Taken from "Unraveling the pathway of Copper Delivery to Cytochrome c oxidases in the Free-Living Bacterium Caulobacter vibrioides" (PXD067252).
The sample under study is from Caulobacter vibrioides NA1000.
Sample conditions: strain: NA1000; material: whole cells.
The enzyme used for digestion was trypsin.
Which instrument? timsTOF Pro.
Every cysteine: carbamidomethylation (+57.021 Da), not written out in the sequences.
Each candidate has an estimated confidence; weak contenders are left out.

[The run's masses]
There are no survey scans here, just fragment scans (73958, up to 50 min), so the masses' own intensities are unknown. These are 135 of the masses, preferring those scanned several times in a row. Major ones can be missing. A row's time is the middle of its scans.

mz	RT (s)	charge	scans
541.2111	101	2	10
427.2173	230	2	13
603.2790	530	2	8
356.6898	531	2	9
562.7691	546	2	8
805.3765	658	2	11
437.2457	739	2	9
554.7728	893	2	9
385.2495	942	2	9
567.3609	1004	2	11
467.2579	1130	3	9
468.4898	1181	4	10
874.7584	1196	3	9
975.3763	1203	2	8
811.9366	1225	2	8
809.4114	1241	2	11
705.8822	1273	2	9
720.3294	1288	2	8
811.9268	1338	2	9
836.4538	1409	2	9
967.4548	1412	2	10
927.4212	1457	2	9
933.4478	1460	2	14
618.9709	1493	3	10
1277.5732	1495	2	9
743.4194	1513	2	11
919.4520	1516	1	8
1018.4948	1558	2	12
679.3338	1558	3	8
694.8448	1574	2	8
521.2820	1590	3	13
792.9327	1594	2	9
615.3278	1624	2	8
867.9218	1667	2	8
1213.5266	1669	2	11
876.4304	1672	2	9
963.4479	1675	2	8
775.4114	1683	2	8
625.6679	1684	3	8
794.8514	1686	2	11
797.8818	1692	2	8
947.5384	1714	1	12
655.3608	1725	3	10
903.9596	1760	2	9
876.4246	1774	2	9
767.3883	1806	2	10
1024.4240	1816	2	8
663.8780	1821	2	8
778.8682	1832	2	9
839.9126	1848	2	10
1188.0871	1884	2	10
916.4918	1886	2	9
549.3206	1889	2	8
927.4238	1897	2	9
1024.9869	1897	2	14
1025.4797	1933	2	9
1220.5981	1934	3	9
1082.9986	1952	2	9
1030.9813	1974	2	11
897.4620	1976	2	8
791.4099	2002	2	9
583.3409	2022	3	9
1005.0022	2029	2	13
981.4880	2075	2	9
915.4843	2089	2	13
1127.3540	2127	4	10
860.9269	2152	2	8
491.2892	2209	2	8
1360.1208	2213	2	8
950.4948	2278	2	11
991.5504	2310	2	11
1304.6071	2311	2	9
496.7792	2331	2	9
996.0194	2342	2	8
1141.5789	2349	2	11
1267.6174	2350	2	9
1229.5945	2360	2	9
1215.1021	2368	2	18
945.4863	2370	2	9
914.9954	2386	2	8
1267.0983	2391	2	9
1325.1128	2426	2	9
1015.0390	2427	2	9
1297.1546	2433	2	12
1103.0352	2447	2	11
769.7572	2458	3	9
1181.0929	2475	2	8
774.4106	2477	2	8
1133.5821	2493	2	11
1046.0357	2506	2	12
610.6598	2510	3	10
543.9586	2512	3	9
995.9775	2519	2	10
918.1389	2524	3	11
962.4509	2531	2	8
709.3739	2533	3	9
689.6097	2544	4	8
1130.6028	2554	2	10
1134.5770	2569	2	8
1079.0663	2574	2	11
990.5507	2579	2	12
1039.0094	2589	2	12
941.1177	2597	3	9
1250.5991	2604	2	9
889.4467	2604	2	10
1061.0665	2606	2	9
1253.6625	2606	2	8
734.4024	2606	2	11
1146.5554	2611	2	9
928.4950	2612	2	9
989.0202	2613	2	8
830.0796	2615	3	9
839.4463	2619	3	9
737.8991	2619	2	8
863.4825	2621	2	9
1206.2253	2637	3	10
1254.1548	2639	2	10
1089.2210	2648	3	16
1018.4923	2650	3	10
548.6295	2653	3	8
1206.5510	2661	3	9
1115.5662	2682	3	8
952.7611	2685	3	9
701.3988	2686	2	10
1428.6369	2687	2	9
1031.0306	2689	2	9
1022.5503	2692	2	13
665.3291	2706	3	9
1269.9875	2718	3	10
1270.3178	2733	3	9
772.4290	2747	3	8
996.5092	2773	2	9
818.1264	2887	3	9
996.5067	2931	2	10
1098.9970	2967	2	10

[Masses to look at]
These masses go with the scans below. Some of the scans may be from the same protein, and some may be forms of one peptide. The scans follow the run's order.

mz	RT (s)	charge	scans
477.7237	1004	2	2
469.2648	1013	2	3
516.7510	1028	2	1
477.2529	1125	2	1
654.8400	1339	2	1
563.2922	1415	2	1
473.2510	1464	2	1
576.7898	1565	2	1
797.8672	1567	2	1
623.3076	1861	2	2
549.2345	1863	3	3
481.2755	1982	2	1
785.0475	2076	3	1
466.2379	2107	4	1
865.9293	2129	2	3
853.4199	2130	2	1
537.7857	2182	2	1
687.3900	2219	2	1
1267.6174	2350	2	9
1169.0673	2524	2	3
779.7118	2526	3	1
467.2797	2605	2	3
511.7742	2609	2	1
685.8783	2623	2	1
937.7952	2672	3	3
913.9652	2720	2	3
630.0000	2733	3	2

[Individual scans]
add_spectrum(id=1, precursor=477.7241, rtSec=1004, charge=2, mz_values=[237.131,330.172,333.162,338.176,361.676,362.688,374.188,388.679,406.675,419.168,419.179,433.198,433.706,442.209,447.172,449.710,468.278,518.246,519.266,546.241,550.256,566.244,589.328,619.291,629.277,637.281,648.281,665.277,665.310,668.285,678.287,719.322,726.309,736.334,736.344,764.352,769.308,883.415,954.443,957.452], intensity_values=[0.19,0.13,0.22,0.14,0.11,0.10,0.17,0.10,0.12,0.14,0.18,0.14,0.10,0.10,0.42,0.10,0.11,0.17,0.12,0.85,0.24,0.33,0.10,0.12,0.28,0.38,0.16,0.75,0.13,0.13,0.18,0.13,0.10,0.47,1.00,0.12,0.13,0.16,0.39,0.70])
Peak identities: 736.334: y7+; 883.415: y8+ +F; 442.209: y8++; 665.277: b6+; 764.352: b7+ +V; 433.198: b8++ +T; 637.281: a6+; 954.443: p+
Proposed peptide: AFGDHHVTA 0.99
From: TonB-dependent receptor (CCNA_00615, A0A0H3C5V2)

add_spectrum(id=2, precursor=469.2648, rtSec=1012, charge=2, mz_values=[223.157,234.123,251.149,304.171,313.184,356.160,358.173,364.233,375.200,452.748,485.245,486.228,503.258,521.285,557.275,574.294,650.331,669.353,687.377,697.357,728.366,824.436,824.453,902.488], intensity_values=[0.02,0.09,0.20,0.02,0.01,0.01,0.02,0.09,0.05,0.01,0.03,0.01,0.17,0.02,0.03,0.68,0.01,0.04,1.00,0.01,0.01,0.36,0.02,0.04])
Peak identities: 375.200: y3+ +AER; 503.258: y4+ +Q; 574.294: y5+ +A; 687.377: y6+ +L; 824.436: y7+ +H; 251.149: b2+ +LH; 364.233: b3+ +L; 358.173: y3-NH3+; 485.245: y4-H2O+; 486.228: y4-NH3+; 223.157: a2+
Proposed peptide: LHLAQAER 0.99
From: Citrate lyase beta chain/citryl-CoA lyase subunit (CCNA_03774, A0A0H3CCF9)

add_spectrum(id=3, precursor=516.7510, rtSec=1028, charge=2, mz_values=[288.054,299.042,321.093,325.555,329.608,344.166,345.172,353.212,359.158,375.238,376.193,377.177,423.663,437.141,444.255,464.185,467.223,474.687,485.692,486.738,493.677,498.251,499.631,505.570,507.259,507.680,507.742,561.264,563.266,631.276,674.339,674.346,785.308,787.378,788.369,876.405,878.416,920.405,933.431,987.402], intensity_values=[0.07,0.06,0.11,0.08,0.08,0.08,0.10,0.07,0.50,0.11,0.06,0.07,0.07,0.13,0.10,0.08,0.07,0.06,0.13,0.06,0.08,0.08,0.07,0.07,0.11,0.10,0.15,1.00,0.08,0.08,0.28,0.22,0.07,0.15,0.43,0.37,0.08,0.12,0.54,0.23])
Peak identities: 561.264: y5+; 674.346: y6+ +I; 876.405: y8+ +SD; 933.431: y9+ +G; 467.223: y9++; 359.158: b4+; 507.742: p-H2O++
Proposed peptide: VGSDIGEAER 0.90
From: 3-carboxy-cis,cis-muconate cycloisomerase (CCNA_02493, A0A0H3CC92)

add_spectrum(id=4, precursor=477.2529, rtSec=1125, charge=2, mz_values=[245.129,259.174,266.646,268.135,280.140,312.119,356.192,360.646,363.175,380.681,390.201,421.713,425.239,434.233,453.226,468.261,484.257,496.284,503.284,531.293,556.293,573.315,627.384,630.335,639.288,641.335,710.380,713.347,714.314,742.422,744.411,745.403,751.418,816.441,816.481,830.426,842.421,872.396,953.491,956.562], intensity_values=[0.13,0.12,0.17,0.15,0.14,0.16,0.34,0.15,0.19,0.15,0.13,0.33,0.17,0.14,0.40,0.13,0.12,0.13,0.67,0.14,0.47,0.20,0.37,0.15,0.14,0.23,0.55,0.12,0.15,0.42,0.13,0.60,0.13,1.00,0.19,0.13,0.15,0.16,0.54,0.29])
Peak identities: 573.315: y5+; 745.403: y7+ +AT; 816.441: y8+ +A; 280.140: b3+ +HAA; 390.201: b8++; 556.293: y5-NH3+; 363.175: b4-H2O+
Proposed peptide: HAATPMLGR 0.98
From: 3-carboxy-cis,cis-muconate cycloisomerase (CCNA_02493, A0A0H3CC92)

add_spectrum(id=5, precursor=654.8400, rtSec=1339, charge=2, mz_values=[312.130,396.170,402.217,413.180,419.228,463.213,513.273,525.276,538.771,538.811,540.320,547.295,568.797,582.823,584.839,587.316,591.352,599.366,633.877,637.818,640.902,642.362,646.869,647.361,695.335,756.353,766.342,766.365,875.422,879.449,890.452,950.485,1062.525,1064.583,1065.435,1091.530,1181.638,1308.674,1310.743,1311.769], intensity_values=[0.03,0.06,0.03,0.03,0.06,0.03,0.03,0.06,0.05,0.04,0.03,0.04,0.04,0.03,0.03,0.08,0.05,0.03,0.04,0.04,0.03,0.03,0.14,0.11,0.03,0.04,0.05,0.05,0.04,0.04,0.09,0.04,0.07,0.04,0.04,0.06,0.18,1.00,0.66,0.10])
Peak identities: 419.228: y4+; 587.316: y6+ +PA; 890.452: b8+; 1091.530: b10+ +SN; 1308.674: p+
Proposed peptide: RSALYMPASNAK 0.90
From: Citrate lyase beta chain/citryl-CoA lyase subunit (CCNA_03774, A0A0H3CCF9)

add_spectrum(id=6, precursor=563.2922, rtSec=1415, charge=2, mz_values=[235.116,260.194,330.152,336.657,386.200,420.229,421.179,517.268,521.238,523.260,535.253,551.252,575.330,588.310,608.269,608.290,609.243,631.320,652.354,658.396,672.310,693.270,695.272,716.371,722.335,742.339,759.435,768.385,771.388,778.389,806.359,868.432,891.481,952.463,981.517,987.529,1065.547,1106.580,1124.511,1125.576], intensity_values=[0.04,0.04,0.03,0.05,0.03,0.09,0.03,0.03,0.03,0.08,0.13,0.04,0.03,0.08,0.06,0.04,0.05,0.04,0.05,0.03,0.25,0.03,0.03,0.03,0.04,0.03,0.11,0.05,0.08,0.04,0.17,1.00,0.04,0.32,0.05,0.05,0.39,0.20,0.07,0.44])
Peak identities: 260.194: y2+ +LK; 420.229: y3+ +C; 535.253: y4+ +D; 672.310: y5+ +H; 336.657: y5++; 771.388: y6+ +V; 386.200: y6++; 868.432: y7+ +P; 981.517: y8+ +L; 1125.576: p+; 609.243: int. PVHDC
Proposed peptide: SGLPVHDCLK 0.99
From: TadB-related pilus assembly protein CpaG (cpaG, A0A0H3CC65)

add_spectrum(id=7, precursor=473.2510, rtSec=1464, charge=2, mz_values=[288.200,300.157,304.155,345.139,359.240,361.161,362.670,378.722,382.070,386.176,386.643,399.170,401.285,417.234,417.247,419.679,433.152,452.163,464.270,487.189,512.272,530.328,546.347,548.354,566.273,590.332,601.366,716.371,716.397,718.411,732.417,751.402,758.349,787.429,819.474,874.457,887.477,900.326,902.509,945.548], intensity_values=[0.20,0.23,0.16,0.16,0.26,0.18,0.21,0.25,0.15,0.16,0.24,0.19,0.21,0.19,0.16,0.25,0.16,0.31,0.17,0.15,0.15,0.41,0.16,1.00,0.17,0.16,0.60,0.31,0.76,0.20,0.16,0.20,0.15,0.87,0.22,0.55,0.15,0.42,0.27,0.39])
Peak identities: 417.247: y3+ +IER; 530.328: y4+ +L; 601.366: y5+ +A; 716.397: y6+ +D; 787.429: y7+ +A; 874.457: y8+ +S; 345.139: b4+; 300.157: int. DAL
Proposed peptide: ASADALIER 0.99
From: TonB-dependent receptor (CCNA_00615, A0A0H3C5V2)

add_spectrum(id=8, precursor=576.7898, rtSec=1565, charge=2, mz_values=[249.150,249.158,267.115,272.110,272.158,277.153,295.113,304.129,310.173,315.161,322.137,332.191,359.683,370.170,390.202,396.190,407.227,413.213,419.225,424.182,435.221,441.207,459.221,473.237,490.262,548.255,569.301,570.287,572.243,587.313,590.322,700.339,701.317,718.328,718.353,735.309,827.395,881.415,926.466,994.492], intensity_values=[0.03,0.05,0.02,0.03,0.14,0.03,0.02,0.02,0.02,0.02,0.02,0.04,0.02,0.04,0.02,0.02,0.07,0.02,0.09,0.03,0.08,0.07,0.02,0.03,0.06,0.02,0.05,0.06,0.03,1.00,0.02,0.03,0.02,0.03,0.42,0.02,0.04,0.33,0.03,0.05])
Peak identities: 332.191: y3+ +NAK; 419.225: y4+ +S; 490.262: y5+ +A; 587.313: y6+ +P; 718.353: y7+ +M; 359.683: y7++; 881.415: y8+ +Y; 441.207: y8++; 994.492: y9+ +L; 272.158: b3+ +SAL; 435.221: b4+ +Y; 315.161: y3-NH3+; 473.237: y5-NH3+; 569.301: y6-H2O+; 570.287: y6-NH3+; 700.339: y7-H2O+; 701.317: y7-NH3+; 548.255: b5-H2O+; 407.227: a4+; 249.158: int. LY-CO; 277.153: int. LY; 370.170: int. PASN
Proposed peptide: SALYMPASNAK 0.99
From: Citrate lyase beta chain/citryl-CoA lyase subunit (CCNA_03774, A0A0H3CCF9)

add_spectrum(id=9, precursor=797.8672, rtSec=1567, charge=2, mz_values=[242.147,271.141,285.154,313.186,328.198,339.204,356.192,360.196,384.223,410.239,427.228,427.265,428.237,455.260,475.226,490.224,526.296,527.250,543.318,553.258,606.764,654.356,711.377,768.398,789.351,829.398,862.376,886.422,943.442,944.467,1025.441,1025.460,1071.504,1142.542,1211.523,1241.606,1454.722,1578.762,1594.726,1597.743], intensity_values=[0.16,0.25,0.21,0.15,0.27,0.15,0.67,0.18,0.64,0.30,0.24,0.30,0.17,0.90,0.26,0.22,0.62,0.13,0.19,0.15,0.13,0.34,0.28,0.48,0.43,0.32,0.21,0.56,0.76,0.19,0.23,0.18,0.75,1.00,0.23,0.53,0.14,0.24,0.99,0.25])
Peak identities: 360.196: y3+ +ANR; 475.226: y4+ +N[Deamidated]; 862.376: y7+ +CQV; 1025.441: y8+ +Y; 1211.523: y10+ +GE; 271.141: b3+ +VGN; 384.223: b4+ +L; 553.258: b6-NH3+; 789.351: p-NH3++; 1594.726: p+
Proposed peptide: VGNLGEYCQVN[Deamidated]ANR 0.80 or VGNLGEYCQVNAN[Deamidated]R 0.05 or something unlisted 0.15
The peaks do not settle the modification site.
From: TonB-dependent receptor (CCNA_00615, A0A0H3C5V2)

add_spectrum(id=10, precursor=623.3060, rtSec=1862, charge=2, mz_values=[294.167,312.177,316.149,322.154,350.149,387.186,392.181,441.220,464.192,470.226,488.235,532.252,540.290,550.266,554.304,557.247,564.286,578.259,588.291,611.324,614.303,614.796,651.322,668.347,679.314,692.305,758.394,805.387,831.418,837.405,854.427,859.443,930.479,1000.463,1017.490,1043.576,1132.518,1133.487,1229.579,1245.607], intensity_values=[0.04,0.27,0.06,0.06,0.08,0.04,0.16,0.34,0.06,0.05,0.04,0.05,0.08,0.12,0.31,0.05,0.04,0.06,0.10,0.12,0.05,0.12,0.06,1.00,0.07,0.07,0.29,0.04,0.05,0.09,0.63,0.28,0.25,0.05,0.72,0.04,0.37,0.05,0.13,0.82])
Peak identities: 312.177: y2+ +HR; 441.220: y3+ +E; 554.304: y4+ +I; 668.347: y5+ +N; 854.427: y6+ +W; 1017.490: y7+ +Y; 1132.518: y8+ +D; 392.181: b3+ +LDY; 578.259: b4+ +W; 692.305: b5+ +N; 805.387: b6+ +I; 294.167: y2-H2O+; 651.322: y5-NH3+; 837.405: y6-NH3+; 1000.463: y7-NH3+; 550.266: a4+; 614.303: p-H2O++; 614.796: p-NH3++; 1245.607: p+; 322.154: int. YW-CO; 350.149: int. YW; 464.192: int. YWN
Proposed peptide: LDYWNIEHR 0.99
From: TonB-dependent receptor (CCNA_00615, A0A0H3C5V2)
Probable second peptide in the scan: SDIATFAIDHR [z=2] - 316.149: b3+; 387.186: b4+; 488.235: b5+; 540.290: y4+; 611.324: y5+; 758.394: y6+; 859.443: y7+; 930.479: y8+

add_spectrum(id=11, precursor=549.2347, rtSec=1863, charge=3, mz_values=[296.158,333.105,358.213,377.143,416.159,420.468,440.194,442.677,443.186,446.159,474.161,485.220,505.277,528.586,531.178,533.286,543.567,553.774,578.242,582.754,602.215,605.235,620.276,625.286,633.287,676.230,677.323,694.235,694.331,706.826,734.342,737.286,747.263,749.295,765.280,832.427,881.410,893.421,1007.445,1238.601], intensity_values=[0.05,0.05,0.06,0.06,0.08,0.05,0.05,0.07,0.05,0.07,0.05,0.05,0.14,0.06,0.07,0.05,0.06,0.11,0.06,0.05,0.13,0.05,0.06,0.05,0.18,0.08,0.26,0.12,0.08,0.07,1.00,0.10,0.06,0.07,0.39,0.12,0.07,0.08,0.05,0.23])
Peak identities: 358.213: y3+ +NPK; 505.277: y4+ +F; 677.323: y6+ +GD; 734.342: y7+ +G; 881.410: y8+ +F; 416.159: b3+ +YDH; 694.235: b5+ +YD; 765.280: b6+ +A; 676.230: b5-H2O+; 747.263: b6-H2O+; 737.286: a6+; 543.567: p-NH3+++; 377.143: int. DFN; 531.178: int. DHYD
Proposed peptide: YDHYDAFGGDFNPK 0.99
From: TonB-dependent receptor (CCNA_00615, A0A0H3C5V2)

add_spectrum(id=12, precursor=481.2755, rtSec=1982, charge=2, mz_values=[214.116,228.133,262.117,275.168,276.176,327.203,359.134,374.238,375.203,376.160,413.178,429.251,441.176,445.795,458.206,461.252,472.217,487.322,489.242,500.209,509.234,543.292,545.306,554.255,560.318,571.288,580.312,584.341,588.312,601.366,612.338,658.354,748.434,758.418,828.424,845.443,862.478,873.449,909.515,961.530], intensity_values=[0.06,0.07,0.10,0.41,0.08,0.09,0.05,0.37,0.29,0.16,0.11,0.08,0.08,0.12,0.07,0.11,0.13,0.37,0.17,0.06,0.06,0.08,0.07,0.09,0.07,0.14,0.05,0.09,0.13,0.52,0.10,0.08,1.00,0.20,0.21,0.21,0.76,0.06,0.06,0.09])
Peak identities: 275.168: y3+ +AGK; 374.238: y4+ +V; 487.322: y5+ +L; 601.366: y6+ +N; 748.434: y7+ +F; 862.478: y8+ +N; 214.116: b2+ +VN; 588.312: b5+ +FNL; 758.418: b7+ +VA; 584.341: y6-NH3+; 845.443: y8-NH3+; 458.206: b4-NH3+; 571.288: b5-NH3+; 560.318: a5+; 228.133: int. NL; 262.117: int. NF; 327.203: int. NLV; 375.203: int. FNL; 376.160: int. NFN; 489.242: int. NFNL
Proposed peptide: VNFNLVAGK 0.99
From: TonB-dependent receptor (CCNA_00615, A0A0H3C5V2)

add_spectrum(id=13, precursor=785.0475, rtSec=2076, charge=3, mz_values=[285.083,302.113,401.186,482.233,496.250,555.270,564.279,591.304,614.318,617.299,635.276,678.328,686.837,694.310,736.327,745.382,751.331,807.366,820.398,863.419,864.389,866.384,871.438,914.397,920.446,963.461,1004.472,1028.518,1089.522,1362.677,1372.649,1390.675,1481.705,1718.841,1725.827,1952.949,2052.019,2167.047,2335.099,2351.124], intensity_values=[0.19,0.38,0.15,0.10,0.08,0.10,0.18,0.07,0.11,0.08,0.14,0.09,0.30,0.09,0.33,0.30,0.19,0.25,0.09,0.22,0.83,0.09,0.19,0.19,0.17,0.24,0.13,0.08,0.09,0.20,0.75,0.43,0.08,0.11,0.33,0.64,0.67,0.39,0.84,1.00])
Peak identities: 635.276: y6+; 736.327: y7+ +T; 807.366: y8+ +A; 864.389: y9+ +G; 963.461: y10+ +V; 482.233: y10++; 1725.827: y17+; 863.419: y17++; 1952.949: y19+ +NL; 2052.019: y20+ +V; 2167.047: y21+ +D; 302.113: b2+ +WD; 401.186: b3+ +V; 871.438: b7+; 614.318: b11++; 1390.675: b12+ +Y; 745.382: b13++ +V; 1718.841: b16+ +GAT; 1004.472: b18++ +CE; 555.270: b10-NH3++; 1372.649: b12-H2O+; 686.837: b12-H2O++; 1362.677: a12+
Proposed peptide: WDVNLSRPSATYVGATCEAAGK 0.99
From: TonB-dependent receptor (CCNA_00615, A0A0H3C5V2)

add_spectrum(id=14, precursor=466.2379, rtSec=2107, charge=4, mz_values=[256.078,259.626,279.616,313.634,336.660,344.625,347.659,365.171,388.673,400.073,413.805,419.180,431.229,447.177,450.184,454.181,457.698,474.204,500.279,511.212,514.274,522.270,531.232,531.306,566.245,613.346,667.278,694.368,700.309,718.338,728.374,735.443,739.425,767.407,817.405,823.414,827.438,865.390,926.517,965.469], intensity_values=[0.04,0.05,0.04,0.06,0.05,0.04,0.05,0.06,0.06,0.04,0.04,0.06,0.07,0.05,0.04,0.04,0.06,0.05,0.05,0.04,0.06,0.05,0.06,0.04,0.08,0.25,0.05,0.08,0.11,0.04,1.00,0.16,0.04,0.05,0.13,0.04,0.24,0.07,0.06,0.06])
Peak identities: 613.346: y4+; 728.374: y5+ +D; 827.438: y6+ +V; 926.517: y7+ +V; 865.390: b8+; 447.177: int. GDHH
Proposed peptide: AFGDHHVTAVVDYFKR 0.90
From: TonB-dependent receptor (CCNA_00615, A0A0H3C5V2)

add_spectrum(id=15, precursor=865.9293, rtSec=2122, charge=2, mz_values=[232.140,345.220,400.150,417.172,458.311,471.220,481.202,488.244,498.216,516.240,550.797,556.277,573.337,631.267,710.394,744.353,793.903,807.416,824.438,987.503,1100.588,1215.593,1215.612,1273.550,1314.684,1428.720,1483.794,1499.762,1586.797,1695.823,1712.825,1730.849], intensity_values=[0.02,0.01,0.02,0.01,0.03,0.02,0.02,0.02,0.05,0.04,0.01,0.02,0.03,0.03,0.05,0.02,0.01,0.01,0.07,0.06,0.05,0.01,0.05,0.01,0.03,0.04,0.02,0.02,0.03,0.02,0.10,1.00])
Peak identities: 232.140: y2+ +GR; 345.220: y3+ +I; 458.311: y4+ +L; 573.337: y5+ +D; 710.394: y6+ +H; 824.438: y7+ +N; 987.503: y8+ +Y; 1100.588: y9+ +L; 550.797: y9++; 1215.612: y10+ +D; 1314.684: y11+ +V; 1428.720: y12+ +N; 1499.762: y13+ +A; 1586.797: y14+ +S; 793.903: y14++; 417.172: b5+; 516.240: b6+ +V; 631.267: b7+ +D; 744.353: b8+ +L; 1273.550: b12+; 807.416: y7-NH3+; 400.150: b5-NH3+; 488.244: a6+; 1730.849: p+
Proposed peptide: GSSANVDLYNHDLIGR 0.99
From: TonB-dependent receptor (CCNA_00615, A0A0H3C5V2)

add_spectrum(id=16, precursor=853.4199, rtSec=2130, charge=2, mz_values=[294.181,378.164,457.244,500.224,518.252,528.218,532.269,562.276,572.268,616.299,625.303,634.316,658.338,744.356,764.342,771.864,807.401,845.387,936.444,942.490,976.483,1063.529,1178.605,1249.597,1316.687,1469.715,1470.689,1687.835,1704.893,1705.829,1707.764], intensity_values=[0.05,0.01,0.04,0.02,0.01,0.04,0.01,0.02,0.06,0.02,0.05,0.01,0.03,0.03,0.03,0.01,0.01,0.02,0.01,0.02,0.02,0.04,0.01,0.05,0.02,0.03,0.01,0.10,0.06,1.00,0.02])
Peak identities: 294.181: y2+ +FK; 457.244: y3+ +Y; 572.268: y4+ +D; 942.490: y8+; 1178.605: y10+ +HV; 658.338: y11++ +H; 744.356: y13++ +GD; 528.218: b5+; 764.342: b7+ +HV; 936.444: b9+ +TA; 518.252: b10++ +V; 1249.597: b12+ +VD; 625.303: b12++; 1469.715: y13-H2O+; 1470.689: y13-NH3+; 616.299: b12-H2O++; 500.224: a5+; 1705.829: p+; 378.164: int. VDY
Proposed peptide: AFGDHHVTAVVDYFK 0.99
From: TonB-dependent receptor (CCNA_00615, A0A0H3C5V2)

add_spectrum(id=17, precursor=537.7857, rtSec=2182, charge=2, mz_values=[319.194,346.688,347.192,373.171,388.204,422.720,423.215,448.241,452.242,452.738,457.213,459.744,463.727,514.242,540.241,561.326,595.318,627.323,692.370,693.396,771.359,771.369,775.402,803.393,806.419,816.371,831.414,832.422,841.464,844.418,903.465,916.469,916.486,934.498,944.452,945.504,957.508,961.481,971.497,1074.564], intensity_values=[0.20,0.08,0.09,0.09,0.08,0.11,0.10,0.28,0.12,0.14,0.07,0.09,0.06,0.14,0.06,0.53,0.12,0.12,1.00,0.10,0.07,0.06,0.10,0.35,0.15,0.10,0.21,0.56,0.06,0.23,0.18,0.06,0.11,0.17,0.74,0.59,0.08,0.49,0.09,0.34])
Peak identities: 319.194: y3+ +TAK; 448.241: y4+ +E; 561.326: y5+ +I; 692.370: y6+ +M; 346.688: y6++; 775.402: y7+ +T[Dehydrated]; 388.204: y7++; 961.481: y8+ +W; 514.242: b4+; 627.323: b5+ +I; 944.452: y8-NH3+; 1074.564: p+; 457.213: int. T[Dehydrated]MIE
Proposed peptide: LWT[Dehydrated]MIETAK 0.90
From: Citrate lyase beta chain/citryl-CoA lyase subunit (CCNA_03774, A0A0H3CCF9)

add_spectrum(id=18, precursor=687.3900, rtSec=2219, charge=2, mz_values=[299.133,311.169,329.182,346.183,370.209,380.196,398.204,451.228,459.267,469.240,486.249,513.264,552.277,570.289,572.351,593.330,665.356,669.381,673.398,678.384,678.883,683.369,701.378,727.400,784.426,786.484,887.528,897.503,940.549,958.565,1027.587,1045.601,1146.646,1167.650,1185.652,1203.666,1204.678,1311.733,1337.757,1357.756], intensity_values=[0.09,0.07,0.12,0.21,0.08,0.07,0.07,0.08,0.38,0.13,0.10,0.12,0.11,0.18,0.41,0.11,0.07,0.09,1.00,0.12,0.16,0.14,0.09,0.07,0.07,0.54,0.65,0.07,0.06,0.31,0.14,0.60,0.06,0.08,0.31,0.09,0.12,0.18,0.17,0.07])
Peak identities: 346.183: y3+ +NGR; 459.267: y4+ +I; 572.351: y5+ +L; 673.398: y6+ +T; 786.484: y7+ +L; 887.528: y8+ +T; 958.565: y9+ +A; 1045.601: y10+ +S; 1146.646: y11+ +T; 1203.666: y12+ +G; 329.182: b4+; 701.378: b8+; 940.549: y9-H2O+; 1027.587: y10-H2O+; 1185.652: y12-H2O+; 593.330: y12-H2O++; 311.169: b4-H2O+; 398.204: b5-H2O+; 469.240: b6-H2O+; 570.289: b7-H2O+; 683.369: b8-H2O+; 784.426: b9-H2O+; 897.503: b10-H2O+; 678.384: p-H2O++; 678.883: p-NH3++; 1204.678: y12+ M+1
Proposed peptide: GLGTSATLTLINGR 0.99
From: TonB-dependent receptor (CCNA_00615, A0A0H3C5V2)

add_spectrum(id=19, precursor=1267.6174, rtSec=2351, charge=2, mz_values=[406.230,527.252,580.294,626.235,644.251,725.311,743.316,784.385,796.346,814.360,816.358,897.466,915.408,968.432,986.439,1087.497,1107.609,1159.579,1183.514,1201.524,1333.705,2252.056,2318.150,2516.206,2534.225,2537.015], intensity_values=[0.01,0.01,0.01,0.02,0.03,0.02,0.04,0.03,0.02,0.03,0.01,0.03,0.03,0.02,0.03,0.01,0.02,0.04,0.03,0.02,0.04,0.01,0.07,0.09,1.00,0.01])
Peak identities: 406.230: y4+; 580.294: y6+ +SS; 784.385: y8+ +GF; 897.466: y9+ +L; 1107.609: y11+ +PI; 1333.705: y13+ +PE; 2318.150: y24+; 1159.579: y24++; 644.251: b7+; 743.316: b8+ +V; 814.360: b9+ +A; 915.408: b10+ +T; 986.439: b11+ +A; 1087.497: b12+ +T; 1201.524: b13+ +N; 626.235: b7-H2O+; 725.311: b8-H2O+; 796.346: b9-H2O+; 968.432: b11-H2O+; 1183.514: b13-H2O+; 2534.225: p+
Proposed peptide: DTPSGDAVATATNPEPILGFSSTSAK 0.99
From: TonB-dependent receptor (CCNA_00615, A0A0H3C5V2)

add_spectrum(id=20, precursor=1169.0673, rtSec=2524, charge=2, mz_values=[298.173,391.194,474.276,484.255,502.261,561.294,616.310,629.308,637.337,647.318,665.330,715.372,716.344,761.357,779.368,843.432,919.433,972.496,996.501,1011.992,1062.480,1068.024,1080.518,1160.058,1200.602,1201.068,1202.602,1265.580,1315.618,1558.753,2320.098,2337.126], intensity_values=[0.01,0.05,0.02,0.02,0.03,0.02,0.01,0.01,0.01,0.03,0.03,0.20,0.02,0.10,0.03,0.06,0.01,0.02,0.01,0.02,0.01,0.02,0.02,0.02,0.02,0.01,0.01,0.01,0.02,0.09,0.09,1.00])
Peak identities: 391.194: y3+ +TDR; 561.294: y5+ +GL; 715.372: y7+ +PG; 843.432: y8+ +Q; 1200.602: y11+ +QTQ; 629.308: y12++ +G; 1558.753: y15+ +PFG; 1068.024: y19++; 502.261: b4+; 665.330: b5+ +Y; 779.368: b6+ +N; 1080.518: b9+ +PFG; 1265.580: b11+ +GQ; 298.173: b3-H2O+; 484.255: b4-H2O+; 647.318: b5-H2O+; 761.357: b6-H2O+; 637.337: a5+; 1160.058: p-H2O++; 2337.126: p+
Proposed peptide: TTLWYNPFGGQTQQPGGLTDR 0.99
From: TonB-dependent receptor (CCNA_00615, A0A0H3C5V2)

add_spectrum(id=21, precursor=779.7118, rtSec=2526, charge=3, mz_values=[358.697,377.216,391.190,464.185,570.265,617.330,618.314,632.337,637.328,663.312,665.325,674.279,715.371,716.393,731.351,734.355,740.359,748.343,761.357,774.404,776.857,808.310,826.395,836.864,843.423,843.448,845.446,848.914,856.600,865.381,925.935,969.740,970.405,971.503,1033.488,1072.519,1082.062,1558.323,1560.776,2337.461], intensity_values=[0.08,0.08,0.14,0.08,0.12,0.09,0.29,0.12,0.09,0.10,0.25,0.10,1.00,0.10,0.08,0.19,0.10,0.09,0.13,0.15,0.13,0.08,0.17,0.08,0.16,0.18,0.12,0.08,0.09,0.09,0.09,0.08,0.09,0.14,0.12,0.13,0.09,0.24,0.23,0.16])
The same neutral mass as scan 20, at another charge and at about the same time. Shared peaks include scan 20's b5+, y3+, y7+ and y8+.
Peak identities: 391.190: y3+ +TDR; 618.314: y6+ +GGL; 715.371: y7+ +P; 843.423: y8+ +Q; 1072.519: y10+ +TQ; 731.351: y14++; 665.325: b5+; 826.395: y8-NH3+; 761.357: b6-H2O+; 637.328: a5+
Proposed peptide: TTLWYNPFGGQTQQPGGLTDR 0.90
From: TonB-dependent receptor (CCNA_00615, A0A0H3C5V2)

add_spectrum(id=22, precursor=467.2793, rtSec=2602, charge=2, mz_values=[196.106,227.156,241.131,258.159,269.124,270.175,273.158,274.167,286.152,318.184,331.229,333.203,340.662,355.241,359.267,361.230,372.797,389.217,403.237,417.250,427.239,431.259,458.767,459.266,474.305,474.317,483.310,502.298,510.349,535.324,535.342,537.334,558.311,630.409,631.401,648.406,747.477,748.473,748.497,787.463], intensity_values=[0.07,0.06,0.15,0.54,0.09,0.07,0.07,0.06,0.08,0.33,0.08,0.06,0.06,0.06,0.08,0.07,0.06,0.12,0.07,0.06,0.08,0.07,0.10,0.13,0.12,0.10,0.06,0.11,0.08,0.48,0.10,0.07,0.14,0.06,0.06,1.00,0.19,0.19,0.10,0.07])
Peak identities: 331.229: y3+ +LAK; 535.324: y5+ +GF; 648.406: y6+ +L; 747.477: y7+ +V; 286.152: b2+ +WV; 787.463: b7+; 258.159: a2+; 458.767: p-NH3++; 389.217: int. GFLA; 417.250: int. VLGF
Proposed peptide: WVLGFLAK 0.99
From: TadB-related pilus assembly protein CpaG (cpaG, A0A0H3CC65)

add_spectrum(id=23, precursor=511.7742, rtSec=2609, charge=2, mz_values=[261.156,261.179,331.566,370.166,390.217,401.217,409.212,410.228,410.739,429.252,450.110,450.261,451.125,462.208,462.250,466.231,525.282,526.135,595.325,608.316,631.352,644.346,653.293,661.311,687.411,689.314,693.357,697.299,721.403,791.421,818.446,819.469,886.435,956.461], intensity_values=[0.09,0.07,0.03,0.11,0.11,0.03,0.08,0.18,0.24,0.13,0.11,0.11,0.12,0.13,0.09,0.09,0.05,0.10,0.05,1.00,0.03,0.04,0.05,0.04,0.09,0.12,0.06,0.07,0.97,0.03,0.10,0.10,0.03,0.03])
Peak identities: 390.217: y3+ +WGK; 608.316: y5+ +FA; 721.403: y6+ +I; 818.446: y7+ +P; 401.217: y7-NH3++; 429.252: int. PIFA
Proposed peptide: GFPIFAWGK 0.90
From: TonB-dependent receptor (CCNA_00615, A0A0H3C5V2)

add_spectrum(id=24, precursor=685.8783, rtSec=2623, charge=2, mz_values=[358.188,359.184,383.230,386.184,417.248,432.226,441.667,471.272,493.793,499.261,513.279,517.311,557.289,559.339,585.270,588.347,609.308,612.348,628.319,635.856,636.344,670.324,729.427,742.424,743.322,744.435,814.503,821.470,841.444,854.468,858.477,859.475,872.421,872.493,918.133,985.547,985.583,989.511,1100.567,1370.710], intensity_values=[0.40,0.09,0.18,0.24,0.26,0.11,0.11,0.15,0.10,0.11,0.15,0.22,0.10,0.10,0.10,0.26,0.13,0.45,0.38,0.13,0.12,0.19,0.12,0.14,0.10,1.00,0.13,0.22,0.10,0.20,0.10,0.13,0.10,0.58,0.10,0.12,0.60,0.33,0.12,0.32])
Peak identities: 517.311: y5+; 588.347: y6+ +A; 744.435: y8+ +GV; 872.493: y9+ +Q; 985.583: y10+ +L; 386.184: b4+; 499.261: b5+ +L; 854.468: b9+; 609.308: b6-H2O+; 358.188: a4+; 471.272: a5+
Proposed peptide: AAGWLQGVASALAR 0.90
From: 3-carboxy-cis,cis-muconate cycloisomerase (CCNA_02493, A0A0H3CC92)

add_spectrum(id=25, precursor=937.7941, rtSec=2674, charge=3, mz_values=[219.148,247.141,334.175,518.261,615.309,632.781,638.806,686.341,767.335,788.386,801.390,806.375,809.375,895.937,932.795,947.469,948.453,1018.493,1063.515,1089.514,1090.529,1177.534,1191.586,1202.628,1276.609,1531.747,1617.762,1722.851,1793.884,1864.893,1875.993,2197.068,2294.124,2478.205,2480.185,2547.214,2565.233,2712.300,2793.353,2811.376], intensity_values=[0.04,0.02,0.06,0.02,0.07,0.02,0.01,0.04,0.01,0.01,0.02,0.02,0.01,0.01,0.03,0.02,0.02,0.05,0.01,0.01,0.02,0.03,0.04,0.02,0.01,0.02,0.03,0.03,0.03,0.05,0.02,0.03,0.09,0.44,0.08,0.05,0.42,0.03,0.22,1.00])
Peak identities: 686.341: y7+; 947.469: y9+ +FN; 1018.493: y10+ +A; 1202.628: y12+ +IA; 2478.205: y24+; 2565.233: y25+ +S; 2712.300: y26+ +F; 247.141: b2+ +VF; 334.175: b3+ +S; 518.261: b5+ +PS; 615.309: b6+ +P; 1722.851: b16+; 1793.884: b17+ +A; 1864.893: b18+ +A; 1063.515: b20++ +FN; 2197.068: b21+ +A; 2294.124: b22+ +P; 2547.214: y25-H2O+; 1090.529: b21-NH3++; 219.148: a2+; 2811.376: p+
Proposed peptide: VFSPSPEDVAWSHAVIAAFNAPENAGK 0.90
From: Citrate lyase beta chain/citryl-CoA lyase subunit (CCNA_03774, A0A0H3CCF9)

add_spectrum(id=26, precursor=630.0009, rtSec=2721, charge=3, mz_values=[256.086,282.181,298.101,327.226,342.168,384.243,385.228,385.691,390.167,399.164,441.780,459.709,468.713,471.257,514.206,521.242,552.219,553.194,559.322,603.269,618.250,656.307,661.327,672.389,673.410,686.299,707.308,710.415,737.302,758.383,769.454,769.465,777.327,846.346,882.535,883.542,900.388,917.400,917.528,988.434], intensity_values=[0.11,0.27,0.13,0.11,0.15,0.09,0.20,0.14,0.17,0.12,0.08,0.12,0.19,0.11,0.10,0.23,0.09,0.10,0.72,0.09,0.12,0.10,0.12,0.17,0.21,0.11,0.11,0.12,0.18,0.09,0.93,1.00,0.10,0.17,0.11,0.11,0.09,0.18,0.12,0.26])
Peak identities: 559.322: y5+; 672.389: y6+ +L; 769.454: y7+ +P; 385.228: y7++; 882.535: y8+ +I; 441.780: y8++; 777.327: b7+; 471.257: y4-NH3+; 298.101: b3-NH3+; 917.400: b9-H2O+; 988.434: b10-H2O+; 282.181: int. AIP; 883.542: y8+ M+1
Proposed peptide: GQESFIDASAIPLAALER 0.60 or something unlisted 0.40
From: TonB-dependent receptor (CCNA_00615, A0A0H3C5V2), if the peptide is right

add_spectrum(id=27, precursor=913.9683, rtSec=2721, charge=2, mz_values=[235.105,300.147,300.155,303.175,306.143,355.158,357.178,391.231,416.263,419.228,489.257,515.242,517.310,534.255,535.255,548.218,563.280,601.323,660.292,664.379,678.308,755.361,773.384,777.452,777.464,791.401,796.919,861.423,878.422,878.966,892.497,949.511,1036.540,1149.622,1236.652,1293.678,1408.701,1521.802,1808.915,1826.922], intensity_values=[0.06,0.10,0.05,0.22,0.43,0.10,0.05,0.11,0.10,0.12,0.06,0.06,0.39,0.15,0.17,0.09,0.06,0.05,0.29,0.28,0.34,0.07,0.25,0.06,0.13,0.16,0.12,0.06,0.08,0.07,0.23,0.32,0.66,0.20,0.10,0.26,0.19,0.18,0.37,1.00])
Peak identities: 303.175: y3+ +AGR; 416.263: y4+ +L; 517.310: y5+ +T; 664.379: y6+ +F; 777.464: y7+ +L; 892.497: y8+ +D; 949.511: y9+ +G; 1036.540: y10+ +S; 1149.622: y11+ +L; 1236.652: y12+ +S; 1293.678: y13+ +G; 1408.701: y14+ +D; 1521.802: y15+ +L; 796.919: y16++ +A; 235.105: b2+ +AY; 306.143: b3+ +A; 419.228: b4+ +L; 534.255: b5+ +D; 678.308: b7+ +GS; 791.401: b8+ +L; 878.422: b9+ +S; 660.292: b7-H2O+; 773.384: b8-H2O+; 391.231: a4+; 1826.922: p+; 300.155: int. ALD; 357.178: int. ALDG
Proposed peptide: AYALDGSLSGDLFTLAGR 0.99
From: TonB-dependent receptor (CCNA_00615, A0A0H3C5V2)

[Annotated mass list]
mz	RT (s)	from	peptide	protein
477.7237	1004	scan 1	AFGDHHVTA	TonB-dependent receptor (A0A0H3C5V2)
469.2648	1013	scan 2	LHLAQAER	Citrate lyase beta chain/citryl-CoA lyase subunit (A0A0H3CCF9)
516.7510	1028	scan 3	VGSDIGEAER	3-carboxy-cis,cis-muconate cycloisomerase (A0A0H3CC92)
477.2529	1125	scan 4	HAATPMLGR	3-carboxy-cis,cis-muconate cycloisomerase (A0A0H3CC92)
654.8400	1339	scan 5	RSALYMPASNAK	Citrate lyase beta chain/citryl-CoA lyase subunit (A0A0H3CCF9)
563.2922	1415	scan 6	SGLPVHDCLK	cpaG
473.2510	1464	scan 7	ASADALIER	TonB-dependent receptor (A0A0H3C5V2)
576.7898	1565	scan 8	SALYMPASNAK	Citrate lyase beta chain/citryl-CoA lyase subunit (A0A0H3CCF9)
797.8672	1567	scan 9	VGNLGEYCQVN[Deamidated]ANR (site uncertain)	TonB-dependent receptor (A0A0H3C5V2)
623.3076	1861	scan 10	LDYWNIEHR	TonB-dependent receptor (A0A0H3C5V2)
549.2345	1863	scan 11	YDHYDAFGGDFNPK	TonB-dependent receptor (A0A0H3C5V2)
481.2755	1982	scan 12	VNFNLVAGK	TonB-dependent receptor (A0A0H3C5V2)
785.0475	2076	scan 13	WDVNLSRPSATYVGATCEAAGK	TonB-dependent receptor (A0A0H3C5V2)
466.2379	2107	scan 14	AFGDHHVTAVVDYFKR	TonB-dependent receptor (A0A0H3C5V2)
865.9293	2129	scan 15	GSSANVDLYNHDLIGR	TonB-dependent receptor (A0A0H3C5V2)
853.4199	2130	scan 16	AFGDHHVTAVVDYFK	TonB-dependent receptor (A0A0H3C5V2)
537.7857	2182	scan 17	LWT[Dehydrated]MIETAK	Citrate lyase beta chain/citryl-CoA lyase subunit (A0A0H3CCF9)
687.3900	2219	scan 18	GLGTSATLTLINGR	TonB-dependent receptor (A0A0H3C5V2)
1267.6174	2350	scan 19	DTPSGDAVATATNPEPILGFSSTSAK	TonB-dependent receptor (A0A0H3C5V2)
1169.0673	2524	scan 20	TTLWYNPFGGQTQQPGGLTDR	TonB-dependent receptor (A0A0H3C5V2)
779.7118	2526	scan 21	TTLWYNPFGGQTQQPGGLTDR	TonB-dependent receptor (A0A0H3C5V2)
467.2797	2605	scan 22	WVLGFLAK	cpaG
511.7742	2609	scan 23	GFPIFAWGK	TonB-dependent receptor (A0A0H3C5V2)
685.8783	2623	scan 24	AAGWLQGVASALAR	3-carboxy-cis,cis-muconate cycloisomerase (A0A0H3CC92)
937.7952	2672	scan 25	VFSPSPEDVAWSHAVIAAFNAPENAGK	Citrate lyase beta chain/citryl-CoA lyase subunit (A0A0H3CCF9)
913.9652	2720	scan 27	AYALDGSLSGDLFTLAGR	TonB-dependent receptor (A0A0H3C5V2)
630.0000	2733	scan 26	GQESFIDASAIPLAALER (uncertain)	TonB-dependent receptor (A0A0H3C5V2), if the peptide is right

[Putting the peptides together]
- Scans 1, 7, 9, 10, 11, 12, 13, 14, 15, 16, 18, 19, 20, 21, 23 and 27: 15 peptides of TonB-dependent receptor (CCNA_00615, A0A0H3C5V2). These scans cover residues 156-169, 246-270, 322-335, 416-424, 497-539, 552-569, 586-611, 639-652, 746-754, 845-853 and 947-962 of its 972 residues. Scan 26 may belong here too.
- Scans 2, 5, 8, 17 and 25: 5 peptides of Citrate lyase beta chain/citryl-CoA lyase subunit (CCNA_03774, A0A0H3CCF9). These scans cover residues 11-22, 123-131, 234-260 and 273-280 of its 295 residues.
- Scans 3, 4 and 24: 3 peptides of 3-carboxy-cis,cis-muconate cycloisomerase (CCNA_02493, A0A0H3CC92). These scans cover residues 140-148, 163-176 and 360-369 of its 382 residues.
- Scans 6 and 22: 2 peptides of TadB-related pilus assembly protein CpaG (cpaG, A0A0H3CC65). These scans cover residues 137-144 and 167-176 of its 325 residues.